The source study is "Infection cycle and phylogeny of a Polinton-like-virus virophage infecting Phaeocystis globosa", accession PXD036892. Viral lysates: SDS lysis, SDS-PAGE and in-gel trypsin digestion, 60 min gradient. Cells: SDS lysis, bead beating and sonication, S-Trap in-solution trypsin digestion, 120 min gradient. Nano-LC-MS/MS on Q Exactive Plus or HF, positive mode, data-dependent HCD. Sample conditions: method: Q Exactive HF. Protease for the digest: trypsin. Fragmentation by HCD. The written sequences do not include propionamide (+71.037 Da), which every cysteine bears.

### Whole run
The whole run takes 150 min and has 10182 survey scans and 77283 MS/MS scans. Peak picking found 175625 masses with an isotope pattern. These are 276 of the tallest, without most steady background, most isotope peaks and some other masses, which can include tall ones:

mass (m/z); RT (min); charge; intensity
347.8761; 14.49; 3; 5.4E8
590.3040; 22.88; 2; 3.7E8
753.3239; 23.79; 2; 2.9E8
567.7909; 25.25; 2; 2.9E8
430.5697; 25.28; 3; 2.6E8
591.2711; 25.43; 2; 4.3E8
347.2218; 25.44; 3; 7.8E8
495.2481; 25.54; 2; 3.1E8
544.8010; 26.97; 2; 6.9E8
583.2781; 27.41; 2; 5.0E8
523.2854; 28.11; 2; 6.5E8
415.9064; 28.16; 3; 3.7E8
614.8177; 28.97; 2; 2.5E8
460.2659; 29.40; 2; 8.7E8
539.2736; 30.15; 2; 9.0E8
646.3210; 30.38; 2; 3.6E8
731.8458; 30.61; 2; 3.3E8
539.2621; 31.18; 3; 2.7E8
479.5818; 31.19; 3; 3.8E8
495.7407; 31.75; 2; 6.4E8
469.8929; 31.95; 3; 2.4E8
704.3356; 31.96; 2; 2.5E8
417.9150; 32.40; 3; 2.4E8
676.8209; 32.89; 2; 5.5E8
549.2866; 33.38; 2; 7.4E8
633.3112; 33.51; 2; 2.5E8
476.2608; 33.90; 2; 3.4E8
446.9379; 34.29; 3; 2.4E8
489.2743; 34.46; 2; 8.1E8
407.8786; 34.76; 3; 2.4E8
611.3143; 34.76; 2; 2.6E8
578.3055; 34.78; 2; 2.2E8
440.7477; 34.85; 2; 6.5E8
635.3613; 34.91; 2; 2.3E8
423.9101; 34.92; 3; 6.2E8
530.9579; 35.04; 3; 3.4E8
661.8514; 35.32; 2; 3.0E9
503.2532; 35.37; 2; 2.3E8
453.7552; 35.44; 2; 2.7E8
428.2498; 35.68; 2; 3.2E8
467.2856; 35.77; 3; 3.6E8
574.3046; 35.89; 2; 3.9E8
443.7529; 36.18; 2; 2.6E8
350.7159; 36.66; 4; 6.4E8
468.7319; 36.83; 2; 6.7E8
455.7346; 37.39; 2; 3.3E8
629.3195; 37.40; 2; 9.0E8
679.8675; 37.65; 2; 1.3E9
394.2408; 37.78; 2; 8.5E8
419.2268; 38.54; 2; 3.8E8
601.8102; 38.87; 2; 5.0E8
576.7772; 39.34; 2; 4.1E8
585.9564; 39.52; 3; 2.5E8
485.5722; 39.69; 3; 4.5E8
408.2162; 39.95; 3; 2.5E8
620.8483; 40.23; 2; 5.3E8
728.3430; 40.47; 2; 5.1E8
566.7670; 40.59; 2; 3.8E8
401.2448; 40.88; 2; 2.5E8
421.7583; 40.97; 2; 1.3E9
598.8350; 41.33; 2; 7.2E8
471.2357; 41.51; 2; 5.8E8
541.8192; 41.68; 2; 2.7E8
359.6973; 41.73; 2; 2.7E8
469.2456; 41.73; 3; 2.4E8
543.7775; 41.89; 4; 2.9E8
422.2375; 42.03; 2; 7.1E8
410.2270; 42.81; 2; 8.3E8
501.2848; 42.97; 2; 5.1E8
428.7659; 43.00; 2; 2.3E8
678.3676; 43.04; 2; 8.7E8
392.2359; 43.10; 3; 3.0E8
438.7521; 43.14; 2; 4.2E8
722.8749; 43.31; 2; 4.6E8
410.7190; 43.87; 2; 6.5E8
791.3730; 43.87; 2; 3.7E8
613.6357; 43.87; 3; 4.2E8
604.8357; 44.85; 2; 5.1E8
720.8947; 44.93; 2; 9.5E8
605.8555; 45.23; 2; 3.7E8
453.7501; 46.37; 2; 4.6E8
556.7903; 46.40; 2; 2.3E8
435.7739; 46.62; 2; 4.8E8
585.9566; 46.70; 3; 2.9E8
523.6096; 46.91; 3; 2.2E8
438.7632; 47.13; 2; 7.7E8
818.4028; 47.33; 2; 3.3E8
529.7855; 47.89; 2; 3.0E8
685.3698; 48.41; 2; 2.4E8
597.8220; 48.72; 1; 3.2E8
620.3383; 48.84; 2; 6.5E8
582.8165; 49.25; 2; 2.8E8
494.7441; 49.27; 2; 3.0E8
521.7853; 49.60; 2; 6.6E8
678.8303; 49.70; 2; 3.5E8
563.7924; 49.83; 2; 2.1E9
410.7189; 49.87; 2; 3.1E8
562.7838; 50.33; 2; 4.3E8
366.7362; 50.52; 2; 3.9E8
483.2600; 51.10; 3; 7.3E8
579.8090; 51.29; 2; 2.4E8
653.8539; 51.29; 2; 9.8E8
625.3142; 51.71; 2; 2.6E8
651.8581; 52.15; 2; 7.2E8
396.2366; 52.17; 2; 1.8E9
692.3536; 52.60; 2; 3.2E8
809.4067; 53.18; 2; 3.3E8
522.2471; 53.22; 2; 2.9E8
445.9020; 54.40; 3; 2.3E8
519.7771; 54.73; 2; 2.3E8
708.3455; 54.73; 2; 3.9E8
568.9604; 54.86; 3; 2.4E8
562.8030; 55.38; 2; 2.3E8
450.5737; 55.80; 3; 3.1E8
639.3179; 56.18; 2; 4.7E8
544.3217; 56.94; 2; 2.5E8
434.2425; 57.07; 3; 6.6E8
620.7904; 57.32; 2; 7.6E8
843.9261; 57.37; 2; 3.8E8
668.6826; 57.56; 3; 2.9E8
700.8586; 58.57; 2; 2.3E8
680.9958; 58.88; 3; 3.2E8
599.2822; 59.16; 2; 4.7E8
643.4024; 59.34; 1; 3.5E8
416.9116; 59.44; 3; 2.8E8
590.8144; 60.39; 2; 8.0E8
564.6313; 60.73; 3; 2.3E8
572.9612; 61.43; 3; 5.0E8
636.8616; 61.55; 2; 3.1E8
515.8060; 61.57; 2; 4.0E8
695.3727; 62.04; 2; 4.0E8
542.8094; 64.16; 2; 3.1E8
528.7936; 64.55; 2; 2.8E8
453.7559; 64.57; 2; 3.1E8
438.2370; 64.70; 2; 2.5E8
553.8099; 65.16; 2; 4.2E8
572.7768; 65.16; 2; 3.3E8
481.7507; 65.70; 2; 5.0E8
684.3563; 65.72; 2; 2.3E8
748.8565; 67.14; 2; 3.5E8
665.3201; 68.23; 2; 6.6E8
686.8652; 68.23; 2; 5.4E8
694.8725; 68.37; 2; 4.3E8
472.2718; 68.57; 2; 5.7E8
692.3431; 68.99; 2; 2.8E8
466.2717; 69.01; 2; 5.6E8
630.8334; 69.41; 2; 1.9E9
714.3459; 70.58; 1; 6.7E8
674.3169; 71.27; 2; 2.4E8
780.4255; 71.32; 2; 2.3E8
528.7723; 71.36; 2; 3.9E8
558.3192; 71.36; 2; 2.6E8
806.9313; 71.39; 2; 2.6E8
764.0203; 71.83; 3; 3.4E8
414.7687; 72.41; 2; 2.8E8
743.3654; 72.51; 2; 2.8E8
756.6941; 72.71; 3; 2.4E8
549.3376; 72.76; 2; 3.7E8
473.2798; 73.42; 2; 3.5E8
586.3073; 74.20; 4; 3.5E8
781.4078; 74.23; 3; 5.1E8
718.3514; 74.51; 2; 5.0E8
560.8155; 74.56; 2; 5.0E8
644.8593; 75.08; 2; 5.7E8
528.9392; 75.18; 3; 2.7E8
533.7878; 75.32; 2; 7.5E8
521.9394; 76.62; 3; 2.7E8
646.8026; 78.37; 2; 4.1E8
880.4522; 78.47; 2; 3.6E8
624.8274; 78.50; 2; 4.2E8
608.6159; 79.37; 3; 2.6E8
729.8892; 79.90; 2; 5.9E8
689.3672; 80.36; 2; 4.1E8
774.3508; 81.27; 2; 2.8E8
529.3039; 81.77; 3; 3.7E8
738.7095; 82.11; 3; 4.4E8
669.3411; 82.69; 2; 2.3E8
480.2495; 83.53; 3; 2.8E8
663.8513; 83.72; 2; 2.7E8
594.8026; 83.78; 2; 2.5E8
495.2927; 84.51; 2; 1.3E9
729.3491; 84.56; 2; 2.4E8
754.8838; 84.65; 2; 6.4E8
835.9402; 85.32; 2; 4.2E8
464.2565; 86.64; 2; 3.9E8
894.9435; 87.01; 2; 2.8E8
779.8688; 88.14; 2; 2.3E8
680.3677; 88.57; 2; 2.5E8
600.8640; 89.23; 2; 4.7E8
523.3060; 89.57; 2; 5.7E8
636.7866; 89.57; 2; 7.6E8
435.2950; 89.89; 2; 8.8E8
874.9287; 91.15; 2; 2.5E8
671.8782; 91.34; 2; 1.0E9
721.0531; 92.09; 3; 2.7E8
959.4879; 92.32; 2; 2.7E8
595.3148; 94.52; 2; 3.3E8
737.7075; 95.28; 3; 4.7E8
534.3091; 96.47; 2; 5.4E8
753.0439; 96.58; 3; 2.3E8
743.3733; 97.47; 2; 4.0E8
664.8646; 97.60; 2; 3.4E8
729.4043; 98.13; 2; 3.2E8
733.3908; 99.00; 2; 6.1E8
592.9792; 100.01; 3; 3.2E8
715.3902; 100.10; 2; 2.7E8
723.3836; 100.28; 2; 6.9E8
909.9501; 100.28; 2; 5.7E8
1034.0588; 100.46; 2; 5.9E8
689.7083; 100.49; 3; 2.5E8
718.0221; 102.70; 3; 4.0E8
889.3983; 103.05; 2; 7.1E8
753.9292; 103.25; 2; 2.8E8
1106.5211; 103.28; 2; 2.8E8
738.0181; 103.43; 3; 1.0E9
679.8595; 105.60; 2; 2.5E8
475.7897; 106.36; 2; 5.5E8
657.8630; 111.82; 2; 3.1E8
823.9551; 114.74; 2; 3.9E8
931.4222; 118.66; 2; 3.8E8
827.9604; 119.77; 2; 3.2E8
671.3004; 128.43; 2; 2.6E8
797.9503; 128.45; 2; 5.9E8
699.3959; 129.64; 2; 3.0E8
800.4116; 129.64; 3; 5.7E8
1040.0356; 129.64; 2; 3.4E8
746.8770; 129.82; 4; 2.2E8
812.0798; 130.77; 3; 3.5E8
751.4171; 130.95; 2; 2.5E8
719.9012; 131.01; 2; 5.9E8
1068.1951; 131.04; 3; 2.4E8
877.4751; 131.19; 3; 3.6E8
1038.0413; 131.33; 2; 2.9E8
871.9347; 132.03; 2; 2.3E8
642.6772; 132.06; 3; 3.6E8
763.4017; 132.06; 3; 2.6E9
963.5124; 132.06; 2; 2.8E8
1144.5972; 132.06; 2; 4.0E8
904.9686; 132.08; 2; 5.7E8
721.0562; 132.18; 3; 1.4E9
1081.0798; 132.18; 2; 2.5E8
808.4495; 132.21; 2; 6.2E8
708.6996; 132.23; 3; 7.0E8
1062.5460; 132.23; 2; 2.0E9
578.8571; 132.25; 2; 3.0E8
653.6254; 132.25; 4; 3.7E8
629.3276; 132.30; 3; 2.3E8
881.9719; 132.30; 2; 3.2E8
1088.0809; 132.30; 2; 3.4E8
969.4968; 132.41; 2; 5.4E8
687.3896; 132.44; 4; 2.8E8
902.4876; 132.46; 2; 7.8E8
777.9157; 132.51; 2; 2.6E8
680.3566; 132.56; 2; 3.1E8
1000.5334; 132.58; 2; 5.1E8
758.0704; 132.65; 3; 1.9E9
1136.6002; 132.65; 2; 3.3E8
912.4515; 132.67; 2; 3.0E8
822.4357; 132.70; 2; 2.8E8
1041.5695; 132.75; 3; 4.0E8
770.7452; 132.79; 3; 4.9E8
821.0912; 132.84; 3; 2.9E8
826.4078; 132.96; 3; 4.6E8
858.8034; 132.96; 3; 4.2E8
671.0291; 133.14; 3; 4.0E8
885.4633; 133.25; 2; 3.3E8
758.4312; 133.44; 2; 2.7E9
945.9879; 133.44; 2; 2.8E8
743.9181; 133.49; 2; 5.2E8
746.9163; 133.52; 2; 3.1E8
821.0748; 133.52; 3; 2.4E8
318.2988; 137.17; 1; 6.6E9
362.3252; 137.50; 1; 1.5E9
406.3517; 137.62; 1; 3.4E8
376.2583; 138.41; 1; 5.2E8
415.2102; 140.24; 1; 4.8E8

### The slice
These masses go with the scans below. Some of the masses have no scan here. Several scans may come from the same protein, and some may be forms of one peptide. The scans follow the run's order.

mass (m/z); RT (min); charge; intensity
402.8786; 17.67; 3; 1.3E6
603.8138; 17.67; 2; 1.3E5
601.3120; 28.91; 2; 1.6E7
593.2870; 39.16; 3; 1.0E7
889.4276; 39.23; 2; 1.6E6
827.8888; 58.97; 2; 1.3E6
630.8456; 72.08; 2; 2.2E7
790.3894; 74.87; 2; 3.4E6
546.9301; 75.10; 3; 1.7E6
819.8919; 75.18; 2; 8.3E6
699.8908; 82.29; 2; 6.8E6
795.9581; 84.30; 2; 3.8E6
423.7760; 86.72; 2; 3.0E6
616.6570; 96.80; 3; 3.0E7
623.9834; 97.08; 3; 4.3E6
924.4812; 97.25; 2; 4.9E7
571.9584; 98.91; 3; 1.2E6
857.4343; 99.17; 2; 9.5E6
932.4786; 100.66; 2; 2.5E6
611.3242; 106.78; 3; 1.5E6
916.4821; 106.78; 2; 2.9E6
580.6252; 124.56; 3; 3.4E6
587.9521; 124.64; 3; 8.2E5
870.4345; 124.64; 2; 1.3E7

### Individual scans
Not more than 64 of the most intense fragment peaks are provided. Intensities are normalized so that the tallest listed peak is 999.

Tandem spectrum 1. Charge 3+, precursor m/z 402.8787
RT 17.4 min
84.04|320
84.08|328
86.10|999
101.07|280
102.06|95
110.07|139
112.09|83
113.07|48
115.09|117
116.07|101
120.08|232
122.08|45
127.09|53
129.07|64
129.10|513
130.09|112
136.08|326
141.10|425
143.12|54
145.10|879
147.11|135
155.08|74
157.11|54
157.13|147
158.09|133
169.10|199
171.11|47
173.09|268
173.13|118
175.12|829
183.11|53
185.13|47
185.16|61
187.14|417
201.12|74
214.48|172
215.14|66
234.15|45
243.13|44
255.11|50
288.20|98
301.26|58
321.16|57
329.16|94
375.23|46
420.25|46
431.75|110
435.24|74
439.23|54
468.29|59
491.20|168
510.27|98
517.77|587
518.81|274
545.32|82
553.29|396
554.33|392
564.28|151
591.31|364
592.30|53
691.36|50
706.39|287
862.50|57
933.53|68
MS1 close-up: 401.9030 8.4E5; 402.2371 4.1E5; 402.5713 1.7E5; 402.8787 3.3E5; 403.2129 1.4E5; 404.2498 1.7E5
Candidate sequences:
#1 TAGDRPVATYR	99%
Peaks accounted for: 112.09 imm R-NH3, 136.08 imm Y, 145.10 a2, 155.08 b2-H2O, 157.11 y1-H2O, 158.09 y1-NH3, 173.09 b2, 175.12 y1, 321.16 y2-NH3, 329.16 int(GDR), 431.75 y7(2+), 439.23 y3, 510.27 y4, 517.77 y9(2+), 553.29 y10(2+), 592.30 y5-NH3, 706.39 y6

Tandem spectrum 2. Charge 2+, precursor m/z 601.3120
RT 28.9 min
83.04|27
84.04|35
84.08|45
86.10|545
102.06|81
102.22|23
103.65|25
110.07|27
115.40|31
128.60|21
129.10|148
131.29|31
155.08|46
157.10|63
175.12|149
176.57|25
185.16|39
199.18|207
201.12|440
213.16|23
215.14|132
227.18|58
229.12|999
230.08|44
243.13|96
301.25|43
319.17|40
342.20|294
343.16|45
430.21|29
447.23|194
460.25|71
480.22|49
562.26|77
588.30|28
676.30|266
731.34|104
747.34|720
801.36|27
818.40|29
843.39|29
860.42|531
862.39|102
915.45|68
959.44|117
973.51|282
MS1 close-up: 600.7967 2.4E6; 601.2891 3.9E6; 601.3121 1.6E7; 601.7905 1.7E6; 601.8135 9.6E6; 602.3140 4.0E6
Candidate sequences:
#1 VEIIANDQGSR	99%
Peaks accounted for: 84.04 imm E-H2O, 86.10 imm L/I, 102.06 imm E, 175.12 y1, 199.18 int(II-CO), 201.12 a2, 215.14 int(EI-CO), 227.18 int(II), 229.12 b2, 230.08 int(ND), 243.13 int(EI), 319.17 y3, 342.20 b3, 430.21 y4-NH3, 447.23 y4, 562.26 y5, 676.30 y6, 747.34 y7, 843.39 y8-NH3, 860.42 y8, 973.51 y9

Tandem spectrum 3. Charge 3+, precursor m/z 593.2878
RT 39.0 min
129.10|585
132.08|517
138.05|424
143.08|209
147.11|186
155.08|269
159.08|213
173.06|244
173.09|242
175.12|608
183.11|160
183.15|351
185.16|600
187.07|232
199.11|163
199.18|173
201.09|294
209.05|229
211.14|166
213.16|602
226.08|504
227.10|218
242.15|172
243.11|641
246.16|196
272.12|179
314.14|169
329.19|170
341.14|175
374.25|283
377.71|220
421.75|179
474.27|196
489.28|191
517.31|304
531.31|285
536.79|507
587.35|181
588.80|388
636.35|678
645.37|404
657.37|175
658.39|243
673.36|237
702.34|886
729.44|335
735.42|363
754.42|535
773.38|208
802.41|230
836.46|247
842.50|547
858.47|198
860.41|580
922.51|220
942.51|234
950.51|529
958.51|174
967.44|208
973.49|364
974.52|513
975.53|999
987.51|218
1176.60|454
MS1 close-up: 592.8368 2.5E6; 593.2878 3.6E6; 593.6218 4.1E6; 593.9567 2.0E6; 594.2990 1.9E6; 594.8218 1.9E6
Candidate sequences:
#1 NQASSNPENTVFDAKR	99%
Peaks accounted for: 175.12 y1, 226.08 b2-NH3, 243.11 b2, 314.14 b3, 341.14 int(NPE), 374.25 y3, 489.28 y4, 588.80 y10(2+), 636.35 y5, 735.42 y6, 836.46 y7, 950.51 y8, 1176.60 y10

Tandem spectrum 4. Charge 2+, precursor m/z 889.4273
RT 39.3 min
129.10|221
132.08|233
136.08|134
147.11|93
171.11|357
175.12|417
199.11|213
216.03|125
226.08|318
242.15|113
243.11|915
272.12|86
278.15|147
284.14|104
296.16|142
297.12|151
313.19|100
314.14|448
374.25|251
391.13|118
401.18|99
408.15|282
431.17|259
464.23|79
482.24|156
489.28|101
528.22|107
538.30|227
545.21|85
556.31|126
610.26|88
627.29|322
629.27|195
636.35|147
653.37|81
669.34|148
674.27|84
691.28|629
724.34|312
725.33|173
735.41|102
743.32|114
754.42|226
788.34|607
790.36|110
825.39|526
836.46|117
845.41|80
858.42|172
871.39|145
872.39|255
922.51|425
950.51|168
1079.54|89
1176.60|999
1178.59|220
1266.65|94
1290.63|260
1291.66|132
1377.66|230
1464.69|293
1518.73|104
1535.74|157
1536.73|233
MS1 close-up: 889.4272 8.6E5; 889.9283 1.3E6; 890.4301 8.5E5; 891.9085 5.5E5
The same neutral mass as scan 3, at another charge and at about the same time. Shared peaks include that scan's y1, y3, y4, y5, y6, y7, y8 and y10.
Candidate sequences:
#1 NQASSNPENTVFDAKR	99%
Peaks accounted for: 175.12 y1, 226.08 b2-NH3, 243.11 b2, 297.12 b3-NH3, 314.14 b3, 374.25 y3, 401.18 b4, 489.28 y4, 636.35 y5, 724.34 y13-NH3(2+), 735.41 y6, 836.46 y7, 950.51 y8, 1079.54 y9, 1176.60 y10, 1290.63 y11, 1377.66 y12, 1464.69 y13, 1518.73 y14-NH3, 1535.74 y14, 1536.73 y14+i

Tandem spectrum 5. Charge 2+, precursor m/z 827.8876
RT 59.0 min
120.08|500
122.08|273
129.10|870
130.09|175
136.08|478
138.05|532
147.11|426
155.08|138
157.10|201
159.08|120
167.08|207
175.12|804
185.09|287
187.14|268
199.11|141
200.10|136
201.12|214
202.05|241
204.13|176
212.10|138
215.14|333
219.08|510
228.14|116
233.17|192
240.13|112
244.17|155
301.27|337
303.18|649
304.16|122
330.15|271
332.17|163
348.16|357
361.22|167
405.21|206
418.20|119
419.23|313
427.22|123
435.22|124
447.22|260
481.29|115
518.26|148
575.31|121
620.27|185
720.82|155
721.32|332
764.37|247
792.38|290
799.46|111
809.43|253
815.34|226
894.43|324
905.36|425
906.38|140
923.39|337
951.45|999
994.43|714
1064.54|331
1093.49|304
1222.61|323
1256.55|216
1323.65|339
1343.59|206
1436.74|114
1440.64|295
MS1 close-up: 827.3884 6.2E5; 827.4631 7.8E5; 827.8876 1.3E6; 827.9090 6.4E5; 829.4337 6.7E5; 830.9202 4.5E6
Candidate sequences:
#1 ITPSYVAW(ox)TSDDQR	90%
Peaks accounted for: 136.08 imm Y, 175.12 y1, 187.14 a2, 215.14 b2, 303.18 y2, 330.15 int(PSY-H2O), 348.16 int(PSY), 418.20 y3, 447.22 int(PSYV), 518.26 int(PSYVA), 620.27 y5, 720.82 y12(2+), 721.32 y6, 905.36 y7-H2O, 923.39 y7, 994.43 y8, 1093.49 y9, 1256.55 y10, 1343.59 y11, 1440.64 y12

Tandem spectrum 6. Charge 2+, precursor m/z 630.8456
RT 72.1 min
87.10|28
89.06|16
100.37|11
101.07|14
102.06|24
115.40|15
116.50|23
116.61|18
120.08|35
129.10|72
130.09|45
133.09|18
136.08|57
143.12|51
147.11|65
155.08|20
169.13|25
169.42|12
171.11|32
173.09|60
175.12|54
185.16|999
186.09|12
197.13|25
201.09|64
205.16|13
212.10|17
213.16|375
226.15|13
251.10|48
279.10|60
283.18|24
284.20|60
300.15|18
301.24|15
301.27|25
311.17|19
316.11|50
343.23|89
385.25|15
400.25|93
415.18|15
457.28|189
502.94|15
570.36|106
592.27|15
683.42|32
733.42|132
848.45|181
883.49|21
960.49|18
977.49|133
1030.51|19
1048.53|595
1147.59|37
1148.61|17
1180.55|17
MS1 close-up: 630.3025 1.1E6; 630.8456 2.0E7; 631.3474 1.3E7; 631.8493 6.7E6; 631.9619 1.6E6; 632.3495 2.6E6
Candidate sequences:
#1 LVAEDYLGGPVK	99%
Peaks accounted for: 102.06 imm E, 129.10 y1-H2O, 130.09 y1-NH3, 136.08 imm Y, 143.12 int(VA-CO), 147.11 y1, 155.08 int(GP), 169.13 int(PV-CO), 171.11 int(VA), 173.09 int(AE-CO), 185.16 a2, 197.13 int(PV), 201.09 int(AE), 212.10 int(GGP), 213.16 b2, 251.10 int(DY-CO), 279.10 int(DY), 284.20 b3, 300.15 int(VAE), 311.17 int(GGPV), 316.11 int(AED), 343.23 y3, 400.25 y4, 415.18 int(VAED), 457.28 y5, 570.36 y6, 733.42 y7, 848.45 y8, 977.49 y9, 1030.51 y10-H2O, 1048.53 y10, 1147.59 y11

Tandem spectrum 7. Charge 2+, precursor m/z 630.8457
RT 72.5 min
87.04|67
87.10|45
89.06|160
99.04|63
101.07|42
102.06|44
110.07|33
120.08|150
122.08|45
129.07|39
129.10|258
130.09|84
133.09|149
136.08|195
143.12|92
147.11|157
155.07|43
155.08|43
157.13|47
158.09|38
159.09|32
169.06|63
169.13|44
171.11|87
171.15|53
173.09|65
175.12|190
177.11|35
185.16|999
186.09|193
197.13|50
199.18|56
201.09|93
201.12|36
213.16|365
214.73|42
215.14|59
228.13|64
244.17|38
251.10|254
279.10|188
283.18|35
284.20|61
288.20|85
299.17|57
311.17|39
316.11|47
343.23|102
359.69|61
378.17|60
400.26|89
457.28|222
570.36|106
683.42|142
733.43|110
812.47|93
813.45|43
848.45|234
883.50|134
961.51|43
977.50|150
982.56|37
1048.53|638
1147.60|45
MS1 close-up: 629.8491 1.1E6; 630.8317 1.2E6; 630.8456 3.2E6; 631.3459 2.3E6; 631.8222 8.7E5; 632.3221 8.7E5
The same precursor as scan 6 and at about the same time. Shared peaks include scan 6's y4, y5, y6, y7, y8, y9, y10 and y11.
Candidate sequences:
#1 LVAEDYLGGPVK	99%
Peaks accounted for: 102.06 imm E, 129.10 y1-H2O, 130.09 y1-NH3, 136.08 imm Y, 143.12 int(VA-CO), 147.11 y1, 155.08 int(GP), 169.13 int(PV-CO), 171.11 int(VA), 173.09 int(AE-CO), 185.16 a2, 197.13 int(PV), 201.09 int(AE), 213.16 b2, 228.13 int(LGG), 251.10 int(DY-CO), 279.10 int(DY), 284.20 b3, 311.17 int(GGPV), 316.11 int(AED), 343.23 y3, 400.26 y4, 457.28 y5, 570.36 y6, 733.43 y7, 848.45 y8, 977.50 y9, 1048.53 y10, 1147.60 y11

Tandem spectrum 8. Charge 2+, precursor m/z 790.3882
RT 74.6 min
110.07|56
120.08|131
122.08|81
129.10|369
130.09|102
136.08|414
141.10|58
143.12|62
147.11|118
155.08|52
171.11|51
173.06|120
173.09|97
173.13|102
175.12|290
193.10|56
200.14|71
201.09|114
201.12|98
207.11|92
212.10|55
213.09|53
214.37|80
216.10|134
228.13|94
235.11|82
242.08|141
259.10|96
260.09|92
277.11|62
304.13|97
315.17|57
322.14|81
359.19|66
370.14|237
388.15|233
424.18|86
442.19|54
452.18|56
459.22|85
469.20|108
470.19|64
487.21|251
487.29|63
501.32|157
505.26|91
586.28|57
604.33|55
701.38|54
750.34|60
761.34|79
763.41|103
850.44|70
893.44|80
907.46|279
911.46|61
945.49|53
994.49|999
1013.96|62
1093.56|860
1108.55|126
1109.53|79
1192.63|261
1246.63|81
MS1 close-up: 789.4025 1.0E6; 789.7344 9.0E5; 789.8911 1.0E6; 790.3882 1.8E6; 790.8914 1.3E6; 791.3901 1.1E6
Candidate sequences:
#1 DGSQVVSGSFDQVVR	99%
Peaks accounted for: 120.08 imm F, 173.06 b2, 175.12 y1, 200.14 int(QV-CO), 207.11 int(SF-CO), 216.10 int(SQ), 228.13 int(QV), 235.11 int(SF), 242.08 b3-H2O, 260.09 b3, 315.17 int(SQV), 370.14 b4-H2O, 388.15 b4, 459.22 a5, 469.20 b5-H2O, 470.19 b5-NH3, 487.21 b5, 501.32 y4, 586.28 b6, 763.41 y6, 850.44 y7, 907.46 y8, 994.49 y9, 1093.56 y10, 1192.63 y11

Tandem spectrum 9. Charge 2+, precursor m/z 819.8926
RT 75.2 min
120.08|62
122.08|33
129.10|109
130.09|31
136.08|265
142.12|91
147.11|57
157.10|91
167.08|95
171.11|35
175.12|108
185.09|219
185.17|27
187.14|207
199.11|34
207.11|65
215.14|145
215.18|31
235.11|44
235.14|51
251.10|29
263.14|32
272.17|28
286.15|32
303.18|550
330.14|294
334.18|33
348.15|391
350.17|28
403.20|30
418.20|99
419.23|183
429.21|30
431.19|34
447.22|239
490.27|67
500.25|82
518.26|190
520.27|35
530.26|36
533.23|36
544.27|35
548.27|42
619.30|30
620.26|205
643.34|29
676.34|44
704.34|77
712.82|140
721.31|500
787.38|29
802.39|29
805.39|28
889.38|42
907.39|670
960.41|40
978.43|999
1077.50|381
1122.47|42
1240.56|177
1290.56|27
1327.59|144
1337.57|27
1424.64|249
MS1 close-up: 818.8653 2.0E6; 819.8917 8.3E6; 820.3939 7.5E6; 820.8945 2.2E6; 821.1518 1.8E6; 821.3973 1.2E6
Compared with scan 5, the neutral mass is about 15.99 Da lighter. The peaks in common include scan 5's b2, y1, y2, y3, y5 and y6. Moved by the same mass: that scan's y7 to 907.39, y8 to 978.43, y9 to 1077.50, y10 to 1240.56, y11 to 1327.59.
Candidate sequences:
#1 ITPSYVAWTSDDQR	99%
Peaks accounted for: 136.08 imm Y, 157.10 int(PS-CO), 167.08 int(PS-H2O), 171.11 int(VA), 175.12 y1, 185.09 int(PS), 187.14 a2, 199.11 int(TP), 215.14 b2, 235.14 int(YV-CO), 251.10 int(SY), 263.14 int(YV), 303.18 y2, 330.14 int(PSY-H2O), 334.18 int(YVA), 348.15 int(PSY), 350.17 int(SYV), 418.20 y3, 447.22 int(PSYV), 518.26 int(PSYVA), 533.23 y4, 544.27 b5-H2O, 620.26 y5, 643.34 b6-H2O, 704.34 int(PSYVAW), 712.82 y12(2+), 721.31 y6, 889.38 y7-H2O, 907.39 y7, 960.41 y8-H2O, 978.43 y8, 1077.50 y9, 1240.56 y10, 1327.59 y11, 1424.64 y12

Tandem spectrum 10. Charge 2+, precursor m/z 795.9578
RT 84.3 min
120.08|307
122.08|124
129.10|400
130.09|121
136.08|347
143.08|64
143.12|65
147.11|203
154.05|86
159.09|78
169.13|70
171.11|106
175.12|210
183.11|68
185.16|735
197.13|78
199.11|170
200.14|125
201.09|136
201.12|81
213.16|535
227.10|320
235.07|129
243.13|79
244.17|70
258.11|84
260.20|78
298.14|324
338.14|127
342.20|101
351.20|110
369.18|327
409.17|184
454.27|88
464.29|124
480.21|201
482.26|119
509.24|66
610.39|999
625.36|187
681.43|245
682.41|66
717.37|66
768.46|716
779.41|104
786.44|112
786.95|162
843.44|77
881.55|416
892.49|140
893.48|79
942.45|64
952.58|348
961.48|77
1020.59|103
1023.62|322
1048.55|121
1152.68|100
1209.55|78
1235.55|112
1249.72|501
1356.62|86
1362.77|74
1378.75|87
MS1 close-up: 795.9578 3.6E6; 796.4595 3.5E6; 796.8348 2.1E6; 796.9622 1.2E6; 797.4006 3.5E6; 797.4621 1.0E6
Candidate sequences:
#1 VIEPEAAISAPGPVIK	99%
Peaks accounted for: 129.10 y1-H2O, 130.09 y1-NH3, 143.08 int(AA), 147.11 y1, 169.13 int(PV-CO), 183.11 int(IS-H2O), 185.16 a2, 197.13 int(PV), 199.11 int(EP-CO), 201.09 int(EA), 201.12 int(IS), 213.16 b2, 227.10 int(EP), 243.13 int(IE), 260.20 y2, 298.14 int(PEA), 342.20 b3, 351.20 int(PGPV), 369.18 int(PEAA), 464.29 int(PGPVI), 482.26 int(PEAAI), 610.39 y6, 625.36 y13(2+), 681.43 y7, 768.46 y8, 786.95 parent-H2O(2+), 881.55 y9, 952.58 y10, 1023.62 y11, 1249.72 y13, 1378.75 y14

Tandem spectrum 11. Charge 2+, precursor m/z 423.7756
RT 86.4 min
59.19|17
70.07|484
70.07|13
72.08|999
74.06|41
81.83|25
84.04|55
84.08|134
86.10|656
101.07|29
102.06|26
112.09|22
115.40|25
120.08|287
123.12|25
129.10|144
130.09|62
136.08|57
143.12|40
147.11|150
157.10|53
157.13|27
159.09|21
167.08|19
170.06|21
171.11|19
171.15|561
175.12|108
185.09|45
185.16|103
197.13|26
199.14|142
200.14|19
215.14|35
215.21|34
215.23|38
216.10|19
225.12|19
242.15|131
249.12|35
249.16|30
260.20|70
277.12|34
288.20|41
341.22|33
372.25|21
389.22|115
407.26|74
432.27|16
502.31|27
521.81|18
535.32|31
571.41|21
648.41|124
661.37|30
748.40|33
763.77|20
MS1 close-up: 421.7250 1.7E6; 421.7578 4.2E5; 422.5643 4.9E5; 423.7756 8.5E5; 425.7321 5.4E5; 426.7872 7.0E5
Candidate sequences:
#1 VVLQFLK	80%
#2 something unlisted	20%
Peaks accounted for: 72.08 imm V, 84.04 imm Q-NH3, 84.08 imm K-NH3, 86.10 imm L/I, 101.07 imm Q, 120.08 imm F, 129.10 y1-H2O, 130.09 y1-NH3, 147.11 y1, 171.15 a2, 199.14 b2, 242.15 int(LQ), 260.20 y2, 341.22 int(VLQ), 389.22 int(LQF), 407.26 y3, 535.32 y4, 648.41 y5

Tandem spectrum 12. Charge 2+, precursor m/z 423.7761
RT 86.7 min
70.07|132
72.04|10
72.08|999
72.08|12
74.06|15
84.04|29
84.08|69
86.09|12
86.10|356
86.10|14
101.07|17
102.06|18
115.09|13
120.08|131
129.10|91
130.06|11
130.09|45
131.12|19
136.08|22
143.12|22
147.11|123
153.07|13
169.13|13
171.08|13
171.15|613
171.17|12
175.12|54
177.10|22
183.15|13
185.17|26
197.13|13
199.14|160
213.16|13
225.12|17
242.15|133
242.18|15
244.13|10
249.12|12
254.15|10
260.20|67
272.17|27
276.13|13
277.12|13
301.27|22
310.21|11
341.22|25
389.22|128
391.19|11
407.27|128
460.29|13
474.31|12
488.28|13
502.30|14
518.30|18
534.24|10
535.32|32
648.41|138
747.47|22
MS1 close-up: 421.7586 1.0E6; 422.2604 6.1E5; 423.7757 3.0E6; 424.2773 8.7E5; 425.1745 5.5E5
Candidate sequences:
#1 VVLQFLK	95%
Peaks accounted for: 72.08 imm V, 84.04 imm Q-NH3, 84.08 imm K-NH3, 86.10 imm L/I, 101.07 imm Q, 120.08 imm F, 129.10 y1-H2O, 130.09 y1-NH3, 147.11 y1, 171.15 a2, 185.17 int(VL-CO), 199.14 b2, 213.16 int(VL), 242.15 int(LQ), 260.20 y2, 276.13 int(QF), 341.22 int(VLQ), 389.22 int(LQF), 407.27 y3, 502.30 int(LQFL), 518.30 y4-NH3, 535.32 y4, 648.41 y5, 747.47 y6

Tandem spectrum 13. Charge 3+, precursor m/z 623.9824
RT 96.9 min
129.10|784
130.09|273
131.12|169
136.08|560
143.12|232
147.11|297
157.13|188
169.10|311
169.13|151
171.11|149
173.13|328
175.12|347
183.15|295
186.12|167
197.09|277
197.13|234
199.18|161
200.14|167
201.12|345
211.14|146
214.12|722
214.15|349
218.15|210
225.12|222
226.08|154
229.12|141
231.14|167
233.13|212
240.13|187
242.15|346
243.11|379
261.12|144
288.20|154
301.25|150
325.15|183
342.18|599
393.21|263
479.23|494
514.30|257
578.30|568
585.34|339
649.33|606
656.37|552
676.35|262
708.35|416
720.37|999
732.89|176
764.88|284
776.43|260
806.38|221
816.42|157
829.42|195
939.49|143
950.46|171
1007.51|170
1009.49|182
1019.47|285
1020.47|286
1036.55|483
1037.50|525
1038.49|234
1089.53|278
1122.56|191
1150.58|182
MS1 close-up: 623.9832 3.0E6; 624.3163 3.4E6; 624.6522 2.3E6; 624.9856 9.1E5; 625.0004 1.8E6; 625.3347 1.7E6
Candidate sequences:
#1 VNQIGSISESIAAVNM(ox)AK with a sodium ion in place of a proton (+21.982 Da) (unlocalised)	90%
Peaks accounted for: 129.10 y1-H2O, 130.09 y1-NH3, 143.12 int(IG-CO), 147.11 y1, 171.11 int(IG), 186.12 a2, 197.09 b2-NH3, 200.14 y2-H2O, 201.12 y2-NH3, 214.12 b2, 214.15 int(QI-CO), 218.15 y2, 242.15 int(QI), 243.11 int(NQ), 325.15 b3-NH3, 342.18 b3, 479.23 y4, 514.30 y5-CH4SO, 578.30 y5, 585.34 y6-CH4SO, 649.33 y6, 656.37 y7-CH4SO, 676.35 y14-CH4SO(2+), 708.35 y14(2+), 720.37 y7, 732.89 y15-CH4SO(2+), 764.88 y15(2+), 816.42 y8-NH3, 950.46 b9, 1007.51 y10-CH4SO, 1019.47 b10-H2O, 1020.47 b10-H2O+i, 1150.58 b11

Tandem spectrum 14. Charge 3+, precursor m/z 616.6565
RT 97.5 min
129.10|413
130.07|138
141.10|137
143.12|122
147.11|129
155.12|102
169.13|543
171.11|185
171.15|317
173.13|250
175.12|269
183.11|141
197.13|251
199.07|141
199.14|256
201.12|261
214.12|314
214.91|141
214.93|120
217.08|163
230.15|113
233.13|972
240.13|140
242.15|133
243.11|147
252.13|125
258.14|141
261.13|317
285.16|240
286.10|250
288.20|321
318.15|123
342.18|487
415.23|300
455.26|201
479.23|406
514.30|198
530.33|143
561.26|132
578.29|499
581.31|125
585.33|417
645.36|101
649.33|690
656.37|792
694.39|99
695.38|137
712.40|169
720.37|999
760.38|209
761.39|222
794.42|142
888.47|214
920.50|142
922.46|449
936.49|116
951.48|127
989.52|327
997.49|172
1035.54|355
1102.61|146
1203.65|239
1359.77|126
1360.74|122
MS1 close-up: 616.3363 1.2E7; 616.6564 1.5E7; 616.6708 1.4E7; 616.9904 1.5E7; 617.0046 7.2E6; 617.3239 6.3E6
Relative to scan 13, the neutral mass is about 21.98 Da lighter. Recurring here: scan 13's b2, b3, y1, y4, y5, y6 and y7.
Candidate sequences:
#1 VNQIGSISESIAAVNM(ox)AK	99%
Peaks accounted for: 129.10 y1-H2O, 147.11 y1, 201.12 y2-NH3, 214.12 b2, 240.13 int(IGS-H2O), 242.15 int(AAV), 258.14 int(IGS), 285.16 int(AVN), 342.18 b3, 415.23 y4-CH4SO, 455.26 b4, 479.23 y4, 514.30 y5-CH4SO, 578.29 y5, 585.33 y6-CH4SO, 649.33 y6, 656.37 y7-CH4SO, 694.39 b7-H2O, 712.40 b7, 720.37 y7, 997.49 b10-H2O
Likely co-fragmented peptide: M(ox)LGAVGVTLTKDDLELR (3+), giving 175.12 y1, 261.13 b2, 288.20 y2, 318.15 b3, 530.33 y4, 645.36 y5, 760.38 y6, 888.47 y7, 989.52 y8, 1102.61 y9

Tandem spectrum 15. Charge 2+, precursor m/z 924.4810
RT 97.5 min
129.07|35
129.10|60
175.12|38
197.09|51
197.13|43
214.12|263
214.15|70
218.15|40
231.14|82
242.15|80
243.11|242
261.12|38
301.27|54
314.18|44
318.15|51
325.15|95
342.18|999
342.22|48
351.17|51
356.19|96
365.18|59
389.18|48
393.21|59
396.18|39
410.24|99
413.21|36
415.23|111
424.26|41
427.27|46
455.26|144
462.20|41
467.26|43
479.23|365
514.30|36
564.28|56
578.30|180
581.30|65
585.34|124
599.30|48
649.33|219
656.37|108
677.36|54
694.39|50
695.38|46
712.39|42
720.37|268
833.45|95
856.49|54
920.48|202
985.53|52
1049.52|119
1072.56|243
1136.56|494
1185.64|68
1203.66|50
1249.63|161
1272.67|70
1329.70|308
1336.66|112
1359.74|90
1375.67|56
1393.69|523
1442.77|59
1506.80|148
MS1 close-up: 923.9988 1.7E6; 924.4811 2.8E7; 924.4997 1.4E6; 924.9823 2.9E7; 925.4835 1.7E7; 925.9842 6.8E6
Same neutral mass as scan 14, at another charge and at about the same time. Shared peaks include scan 14's b2, b3, b4, b7, y4, y5, y6 and y7.
Candidate sequences:
#1 VNQIGSISESIAAVNM(ox)AK	99%
Peaks accounted for: 129.10 y1-H2O, 197.09 b2-NH3, 214.12 b2, 214.15 int(QI-CO), 218.15 y2, 242.15 int(QI), 243.11 int(NQ), 314.18 a3, 325.15 b3-NH3, 342.18 b3, 356.19 int(NQI), 365.18 y3, 413.21 int(NQIG), 415.23 y4-CH4SO, 427.27 a4, 455.26 b4, 462.20 y4-NH3, 479.23 y4, 514.30 y5-CH4SO, 578.30 y5, 581.30 b6-H2O, 585.34 y6-CH4SO, 599.30 b6, 649.33 y6, 656.37 y7-CH4SO, 694.39 b7-H2O, 695.38 b7-NH3, 712.39 b7, 720.37 y7, 833.45 y8, 856.49 y9-CH4SO, 920.48 y9, 985.53 y10-CH4SO, 1049.52 y10, 1072.56 y11-CH4SO, 1136.56 y11, 1185.64 y12-CH4SO, 1249.63 y12, 1329.70 y14-CH4SO, 1336.66 y13, 1375.67 y14-H2O, 1393.69 y14, 1506.80 y15

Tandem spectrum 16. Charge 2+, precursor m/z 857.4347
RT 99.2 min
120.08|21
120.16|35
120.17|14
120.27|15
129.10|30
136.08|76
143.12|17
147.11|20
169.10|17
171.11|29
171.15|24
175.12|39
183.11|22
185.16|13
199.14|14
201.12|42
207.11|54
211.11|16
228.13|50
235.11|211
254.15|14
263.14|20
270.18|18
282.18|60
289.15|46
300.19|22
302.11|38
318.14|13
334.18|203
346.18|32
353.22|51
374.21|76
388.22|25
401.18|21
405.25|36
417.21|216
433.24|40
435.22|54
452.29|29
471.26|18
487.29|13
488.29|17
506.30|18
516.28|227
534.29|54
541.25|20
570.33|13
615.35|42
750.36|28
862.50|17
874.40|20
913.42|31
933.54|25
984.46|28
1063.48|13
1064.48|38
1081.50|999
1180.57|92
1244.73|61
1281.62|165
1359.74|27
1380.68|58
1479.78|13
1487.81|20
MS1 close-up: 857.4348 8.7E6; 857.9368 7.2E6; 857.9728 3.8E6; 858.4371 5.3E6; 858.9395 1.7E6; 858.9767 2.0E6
Candidate sequences:
#1 YAVVTVPAYFNDAQR	99%
Peaks accounted for: 120.08 imm F, 136.08 imm Y, 143.12 int(AV-CO), 169.10 int(PA), 171.11 int(AV), 171.15 int(VV-CO), 175.12 y1, 183.11 int(VT-H2O), 199.14 int(VV), 201.12 int(VT), 207.11 a2, 235.11 b2, 270.18 int(AVV), 282.18 int(VVT-H2O), 300.19 int(VVT), 334.18 b3, 374.21 y3, 405.25 a4, 433.24 b4, 506.30 a5, 516.28 b5-H2O, 534.29 b5, 541.25 y9(2+), 615.35 b6-H2O, 750.36 y6, 913.42 y7, 984.46 y8, 1064.48 y9-NH3, 1081.50 y9, 1180.57 y10, 1281.62 y11, 1380.68 y12

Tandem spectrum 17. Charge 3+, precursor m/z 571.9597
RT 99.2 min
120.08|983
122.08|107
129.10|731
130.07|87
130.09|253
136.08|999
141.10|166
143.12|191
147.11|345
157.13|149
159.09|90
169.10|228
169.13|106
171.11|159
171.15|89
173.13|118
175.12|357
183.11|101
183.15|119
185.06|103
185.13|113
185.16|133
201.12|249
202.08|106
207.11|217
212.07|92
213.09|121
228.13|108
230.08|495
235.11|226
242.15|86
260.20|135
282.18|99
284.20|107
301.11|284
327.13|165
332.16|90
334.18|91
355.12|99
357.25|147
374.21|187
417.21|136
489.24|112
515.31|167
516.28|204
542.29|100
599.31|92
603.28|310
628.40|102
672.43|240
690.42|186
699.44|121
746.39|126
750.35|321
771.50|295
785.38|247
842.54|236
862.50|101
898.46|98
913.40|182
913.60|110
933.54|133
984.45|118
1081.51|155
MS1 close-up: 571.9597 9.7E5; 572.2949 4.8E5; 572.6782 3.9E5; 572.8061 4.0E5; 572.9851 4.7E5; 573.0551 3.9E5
Same neutral mass as scan 16, at another charge and at about the same time. Shared peaks include scan 16's b2, b3, y1, y3, y6, y8 and y9.
Candidate sequences:
#1 YAVVTVPAYFNDAQR	99%
Peaks accounted for: 120.08 imm F, 136.08 imm Y, 175.12 y1, 207.11 a2, 235.11 b2, 301.11 int(NDA), 332.16 int(PAY), 334.18 b3, 374.21 y3, 489.24 y4, 516.28 b5-H2O, 603.28 y5, 750.35 y6, 984.45 y8, 1081.51 y9
Likely co-fragmented peptide: GILLFGPPGSGK (2+), giving 147.11 y1, 171.11 b2, 284.20 b3, 542.29 y6, 599.31 y7, 746.39 y8

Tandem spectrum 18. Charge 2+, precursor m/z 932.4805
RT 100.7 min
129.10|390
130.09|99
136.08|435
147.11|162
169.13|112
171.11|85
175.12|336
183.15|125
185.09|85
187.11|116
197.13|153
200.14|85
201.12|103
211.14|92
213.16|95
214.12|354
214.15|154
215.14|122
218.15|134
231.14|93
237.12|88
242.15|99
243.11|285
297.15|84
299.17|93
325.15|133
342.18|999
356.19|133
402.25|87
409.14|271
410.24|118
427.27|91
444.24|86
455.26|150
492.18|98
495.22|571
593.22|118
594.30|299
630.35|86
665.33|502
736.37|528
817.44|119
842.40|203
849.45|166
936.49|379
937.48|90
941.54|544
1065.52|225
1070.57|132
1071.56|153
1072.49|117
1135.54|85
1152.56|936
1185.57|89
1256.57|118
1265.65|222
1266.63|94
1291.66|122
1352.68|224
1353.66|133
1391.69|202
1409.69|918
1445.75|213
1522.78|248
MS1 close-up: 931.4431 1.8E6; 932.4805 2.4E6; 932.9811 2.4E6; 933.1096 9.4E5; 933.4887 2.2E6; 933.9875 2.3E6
Against scan 14, the neutral mass is about 16.00 Da heavier. Shared peaks include that scan's b2, b3, b4 and y1. Shifted by that mass: that scan's y4 to 495.22, y6 to 665.33, y7 to 736.37.
Candidate sequences:
#1 VNQIGSISESIAAVNM(diox)AK	85%
#2 something unlisted	15%
Peaks accounted for: 129.10 y1-H2O, 130.09 y1-NH3, 147.11 y1, 171.11 int(IG), 200.14 y2-H2O, 201.12 y2-NH3, 214.12 b2, 214.15 int(QI-CO), 218.15 y2, 242.15 int(QI), 243.11 int(NQ), 299.17 int(QIG), 325.15 b3-NH3, 342.18 b3, 356.19 int(NQI), 427.27 a4, 455.26 b4, 495.22 y4, 665.33 y6, 736.37 y7, 849.45 y8, 936.49 y9, 1065.52 y10, 1135.54 y11-NH3, 1152.56 y11, 1265.65 y12, 1352.68 y13, 1391.69 y14-H2O, 1409.69 y14, 1522.78 y15

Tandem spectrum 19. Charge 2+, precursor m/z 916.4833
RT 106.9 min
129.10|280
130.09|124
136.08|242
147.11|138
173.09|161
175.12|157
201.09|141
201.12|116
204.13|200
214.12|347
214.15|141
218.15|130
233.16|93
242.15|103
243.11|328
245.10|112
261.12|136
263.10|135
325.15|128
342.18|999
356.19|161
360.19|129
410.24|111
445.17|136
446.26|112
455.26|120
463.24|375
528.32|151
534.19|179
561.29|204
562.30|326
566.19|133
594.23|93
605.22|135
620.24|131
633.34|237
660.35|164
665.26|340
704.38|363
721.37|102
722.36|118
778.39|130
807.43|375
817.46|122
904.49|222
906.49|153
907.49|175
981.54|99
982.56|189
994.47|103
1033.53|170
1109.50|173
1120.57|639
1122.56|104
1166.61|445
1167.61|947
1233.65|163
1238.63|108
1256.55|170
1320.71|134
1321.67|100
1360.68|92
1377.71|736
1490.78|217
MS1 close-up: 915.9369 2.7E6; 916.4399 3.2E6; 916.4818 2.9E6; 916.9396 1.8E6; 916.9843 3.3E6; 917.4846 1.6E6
Relative to scan 15, this peptide measures about 16.00 Da lighter. The peaks in common include scan 15's b2, b3, b4 and y2. Shifted by that mass: scan 15's y4 to 463.24, y5 to 562.30, y6 to 633.34, y7 to 704.38, y8 to 817.46.
Candidate sequences:
#1 VNQIGSISESIAAVNMAK	99%
Peaks accounted for: 129.10 y1-H2O, 130.09 y1-NH3, 147.11 y1, 201.12 y2-NH3, 214.12 b2, 214.15 int(QI-CO), 218.15 y2, 242.15 int(QI), 243.11 int(NQ), 325.15 b3-NH3, 342.18 b3, 356.19 int(NQI), 455.26 b4, 463.24 y4, 562.30 y5, 633.34 y6, 704.38 y7, 817.46 y8, 904.49 y9, 1033.53 y10, 1120.57 y11, 1233.65 y12, 1360.68 y14-NH3, 1377.71 y14, 1490.78 y15

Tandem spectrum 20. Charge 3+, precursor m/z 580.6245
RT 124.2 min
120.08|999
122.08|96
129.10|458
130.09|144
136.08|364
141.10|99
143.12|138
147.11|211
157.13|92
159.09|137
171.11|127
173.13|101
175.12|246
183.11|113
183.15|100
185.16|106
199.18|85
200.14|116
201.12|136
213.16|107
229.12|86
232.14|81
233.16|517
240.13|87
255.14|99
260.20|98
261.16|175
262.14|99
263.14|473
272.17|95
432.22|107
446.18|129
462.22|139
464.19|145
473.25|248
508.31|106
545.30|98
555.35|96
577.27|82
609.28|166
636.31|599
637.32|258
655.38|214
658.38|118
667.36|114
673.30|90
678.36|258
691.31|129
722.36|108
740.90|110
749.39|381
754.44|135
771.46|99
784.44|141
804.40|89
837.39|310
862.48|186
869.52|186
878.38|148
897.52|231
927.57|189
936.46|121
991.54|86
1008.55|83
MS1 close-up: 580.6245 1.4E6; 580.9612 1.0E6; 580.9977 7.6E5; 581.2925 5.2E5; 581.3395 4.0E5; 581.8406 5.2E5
Candidate sequences:
#1 TGDSFGELALLYNSPR	90%
Peaks accounted for: 120.08 imm F, 136.08 imm Y, 175.12 y1, 255.14 y2-NH3, 272.17 y2, 473.25 y4, 636.31 y5, 749.39 y6, 862.48 y7, 878.38 b9

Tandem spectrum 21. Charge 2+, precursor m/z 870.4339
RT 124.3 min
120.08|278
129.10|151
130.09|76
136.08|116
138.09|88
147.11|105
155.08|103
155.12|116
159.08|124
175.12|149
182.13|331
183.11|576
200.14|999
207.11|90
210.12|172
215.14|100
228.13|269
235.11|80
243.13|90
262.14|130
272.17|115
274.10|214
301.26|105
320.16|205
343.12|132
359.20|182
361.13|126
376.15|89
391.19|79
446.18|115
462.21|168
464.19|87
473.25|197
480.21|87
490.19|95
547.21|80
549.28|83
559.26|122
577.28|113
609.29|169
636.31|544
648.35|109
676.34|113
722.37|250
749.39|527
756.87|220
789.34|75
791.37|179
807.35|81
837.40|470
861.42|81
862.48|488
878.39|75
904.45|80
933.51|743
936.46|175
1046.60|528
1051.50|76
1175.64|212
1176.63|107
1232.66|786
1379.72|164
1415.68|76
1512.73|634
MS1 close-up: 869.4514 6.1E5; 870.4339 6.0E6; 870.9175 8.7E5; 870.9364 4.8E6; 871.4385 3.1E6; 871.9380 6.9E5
The same neutral mass as scan 20, in a different charge state and at about the same time. Shared peaks include that scan's b9, y1, y2, y4, y5, y6 and y7.
Candidate sequences:
#1 TGDSFGELALLYNSPR	99%
Peaks accounted for: 120.08 imm F, 136.08 imm Y, 159.08 b2, 175.12 y1, 207.11 int(SF-CO), 215.14 int(EL-CO), 235.11 int(SF), 243.13 int(EL), 272.17 y2, 274.10 b3, 343.12 b4-H2O, 359.20 y3, 361.13 b4, 473.25 y4, 490.19 b5-H2O, 547.21 b6-H2O, 636.31 y5, 749.39 y6, 789.34 b8-H2O, 807.35 b8, 861.42 parent-H2O(2+), 862.48 y7, 878.39 b9, 933.51 y8, 1046.60 y9, 1175.64 y10, 1232.66 y11, 1379.72 y12

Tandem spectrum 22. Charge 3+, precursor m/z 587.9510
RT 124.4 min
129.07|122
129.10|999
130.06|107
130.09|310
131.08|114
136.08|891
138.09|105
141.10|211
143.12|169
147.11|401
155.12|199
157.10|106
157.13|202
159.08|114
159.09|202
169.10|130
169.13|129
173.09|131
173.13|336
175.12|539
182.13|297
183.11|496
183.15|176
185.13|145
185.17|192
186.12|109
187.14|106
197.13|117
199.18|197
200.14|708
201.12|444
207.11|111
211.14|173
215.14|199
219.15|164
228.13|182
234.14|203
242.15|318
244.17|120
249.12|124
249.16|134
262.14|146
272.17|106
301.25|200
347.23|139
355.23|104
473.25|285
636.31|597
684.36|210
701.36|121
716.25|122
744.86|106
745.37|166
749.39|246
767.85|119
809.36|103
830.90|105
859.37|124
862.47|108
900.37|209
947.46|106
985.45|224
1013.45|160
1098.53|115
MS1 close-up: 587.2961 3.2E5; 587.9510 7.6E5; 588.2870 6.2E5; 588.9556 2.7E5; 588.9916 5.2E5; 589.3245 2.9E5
Against scan 21, the neutral mass is about 21.98 Da heavier. The peaks in common include scan 21's b2, y1, y2, y4, y5, y6 and y7. Shifted by that mass: that scan's b9 to 900.37.
Candidate sequences:
#1 TGDSFGELALLYNSPR + a sodium ion in place of a proton (+21.982 Da) (site open)	90%
Peaks accounted for: 131.08 a2, 136.08 imm Y, 159.08 b2, 175.12 y1, 272.17 y2, 473.25 y4, 636.31 y5, 701.36 y12(2+), 716.25 b7, 749.39 y6, 830.90 y15(2+), 862.47 y7, 900.37 b9, 1013.45 b10

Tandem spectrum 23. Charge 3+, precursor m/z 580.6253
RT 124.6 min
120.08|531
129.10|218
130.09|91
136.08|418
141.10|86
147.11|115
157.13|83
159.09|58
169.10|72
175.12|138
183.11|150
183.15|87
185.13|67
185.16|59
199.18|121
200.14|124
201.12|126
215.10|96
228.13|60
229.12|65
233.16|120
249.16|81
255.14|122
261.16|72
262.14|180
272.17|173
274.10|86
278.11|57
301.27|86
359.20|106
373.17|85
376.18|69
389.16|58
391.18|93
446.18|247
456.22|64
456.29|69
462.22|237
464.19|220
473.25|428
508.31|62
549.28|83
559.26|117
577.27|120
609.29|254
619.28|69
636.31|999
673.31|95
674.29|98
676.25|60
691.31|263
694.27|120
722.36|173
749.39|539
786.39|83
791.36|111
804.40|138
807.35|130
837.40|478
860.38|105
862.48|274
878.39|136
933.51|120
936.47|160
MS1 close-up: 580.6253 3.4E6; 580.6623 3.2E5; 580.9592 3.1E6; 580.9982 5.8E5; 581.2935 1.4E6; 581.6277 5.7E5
Same neutral mass as scan 21, in a different charge state and at about the same time. Shared peaks include scan 21's y1, y2, y3, y4, y5, y6, y7 and y8.
Candidate sequences:
#1 TGDSFGELALLYNSPR	99%
Peaks accounted for: 120.08 imm F, 136.08 imm Y, 157.13 int(LA-CO), 175.12 y1, 185.13 int(LA), 255.14 y2-NH3, 272.17 y2, 274.10 b3, 278.11 int(YN), 359.20 y3, 456.22 y4-NH3, 473.25 y4, 619.28 y5-NH3, 636.31 y5, 694.27 b7, 749.39 y6, 807.35 b8, 860.38 b9-H2O, 862.48 y7, 878.39 b9, 933.51 y8

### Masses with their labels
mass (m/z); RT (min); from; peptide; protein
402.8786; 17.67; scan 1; TAGDRPVATYR; Cyclic nucleotide-binding domain-containing protein (A0A7S0I3P2)
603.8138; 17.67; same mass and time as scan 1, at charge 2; TAGDRPVATYR; Cyclic nucleotide-binding domain-containing protein (A0A7S0I3P2)
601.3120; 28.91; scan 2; VEIIANDQGSR; Heat shock protein 70 (A0A7S0EHN2)
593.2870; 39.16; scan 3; NQASSNPENTVFDAKR; Heat shock protein 70 (A0A7S0EHN2)
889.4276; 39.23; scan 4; NQASSNPENTVFDAKR; Heat shock protein 70 (A0A7S0EHN2)
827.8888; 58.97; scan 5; ITPSYVAW(ox)TSDDQR; Heat shock protein 70 (A0A7S0EHN2)
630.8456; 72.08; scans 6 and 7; LVAEDYLGGPVK; Heat shock protein 70 (A0A7S0EHN2)
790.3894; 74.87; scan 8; DGSQVVSGSFDQVVR; WD40 repeat-containing protein SMU1 (A0A7S0HN51)
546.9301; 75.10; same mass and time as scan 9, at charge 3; ITPSYVAWTSDDQR; Heat shock protein 70 (A0A7S0EHN2)
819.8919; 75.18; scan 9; ITPSYVAWTSDDQR; Heat shock protein 70 (A0A7S0EHN2)
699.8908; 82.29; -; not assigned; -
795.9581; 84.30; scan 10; VIEPEAAISAPGPVIK; WD40 repeat-containing protein SMU1 (A0A7S0HN51)
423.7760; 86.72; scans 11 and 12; VVLQFLK; WD40 repeat-containing protein SMU1 (A0A7S0HN51)
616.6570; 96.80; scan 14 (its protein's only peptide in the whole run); VNQIGSISESIAAVNM(ox)AK; phosphopyruvate hydratase (A0A7S0HVZ6) (rests on one peptide)
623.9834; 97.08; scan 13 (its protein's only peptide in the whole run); VNQIGSISESIAAVNM(ox)AK + a sodium ion in place of a proton (+21.982 Da) (site open); phosphopyruvate hydratase (A0A7S0HVZ6) (rests on one peptide)
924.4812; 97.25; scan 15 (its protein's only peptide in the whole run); VNQIGSISESIAAVNM(ox)AK; phosphopyruvate hydratase (A0A7S0HVZ6) (rests on one peptide)
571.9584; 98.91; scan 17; YAVVTVPAYFNDAQR; Heat shock protein 70 (A0A7S0EHN2)
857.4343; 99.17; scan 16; YAVVTVPAYFNDAQR; Heat shock protein 70 (A0A7S0EHN2)
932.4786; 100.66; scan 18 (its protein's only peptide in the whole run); VNQIGSISESIAAVNM(diox)AK; phosphopyruvate hydratase (A0A7S0HVZ6) (rests on one peptide)
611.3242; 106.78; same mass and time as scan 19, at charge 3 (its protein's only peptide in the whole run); VNQIGSISESIAAVNMAK; phosphopyruvate hydratase (A0A7S0HVZ6) (rests on one peptide)
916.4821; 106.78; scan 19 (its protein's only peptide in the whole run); VNQIGSISESIAAVNMAK; phosphopyruvate hydratase (A0A7S0HVZ6) (rests on one peptide)
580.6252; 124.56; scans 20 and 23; TGDSFGELALLYNSPR; Cyclic nucleotide-binding domain-containing protein (A0A7S0I3P2)
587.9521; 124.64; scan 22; TGDSFGELALLYNSPR and a sodium ion in place of a proton (+21.982 Da), position not fixed by the fragments; Cyclic nucleotide-binding domain-containing protein (A0A7S0I3P2)
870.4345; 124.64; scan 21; TGDSFGELALLYNSPR; Cyclic nucleotide-binding domain-containing protein (A0A7S0I3P2)

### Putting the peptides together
- Scans 1, 20, 21, 22 and 23: 2 peptides of Cyclic nucleotide-binding domain-containing protein (PANT1444_LOCUS20189, A0A7S0I3P2, Phaeocystis antarctica). These scans cover residues 100-126 of its 193 residues.
- Scans 2, 3, 4, 5, 6, 7, 9, 16 and 17: 5 peptides of Heat shock protein 70 (PANT1444_LOCUS8550, A0A7S0EHN2, Phaeocystis antarctica). These scans cover residues 98-122, 130-145 and 202-228 of its 423 residues.
- Scans 8, 10 and 12: 3 peptides of WD40 repeat-containing protein SMU1 (PANT1444_LOCUS13910, A0A7S0HN51, Phaeocystis antarctica). These scans cover residues 18-24, 200-215 and 323-337 of its 521 residues. Scan 11 may belong here too.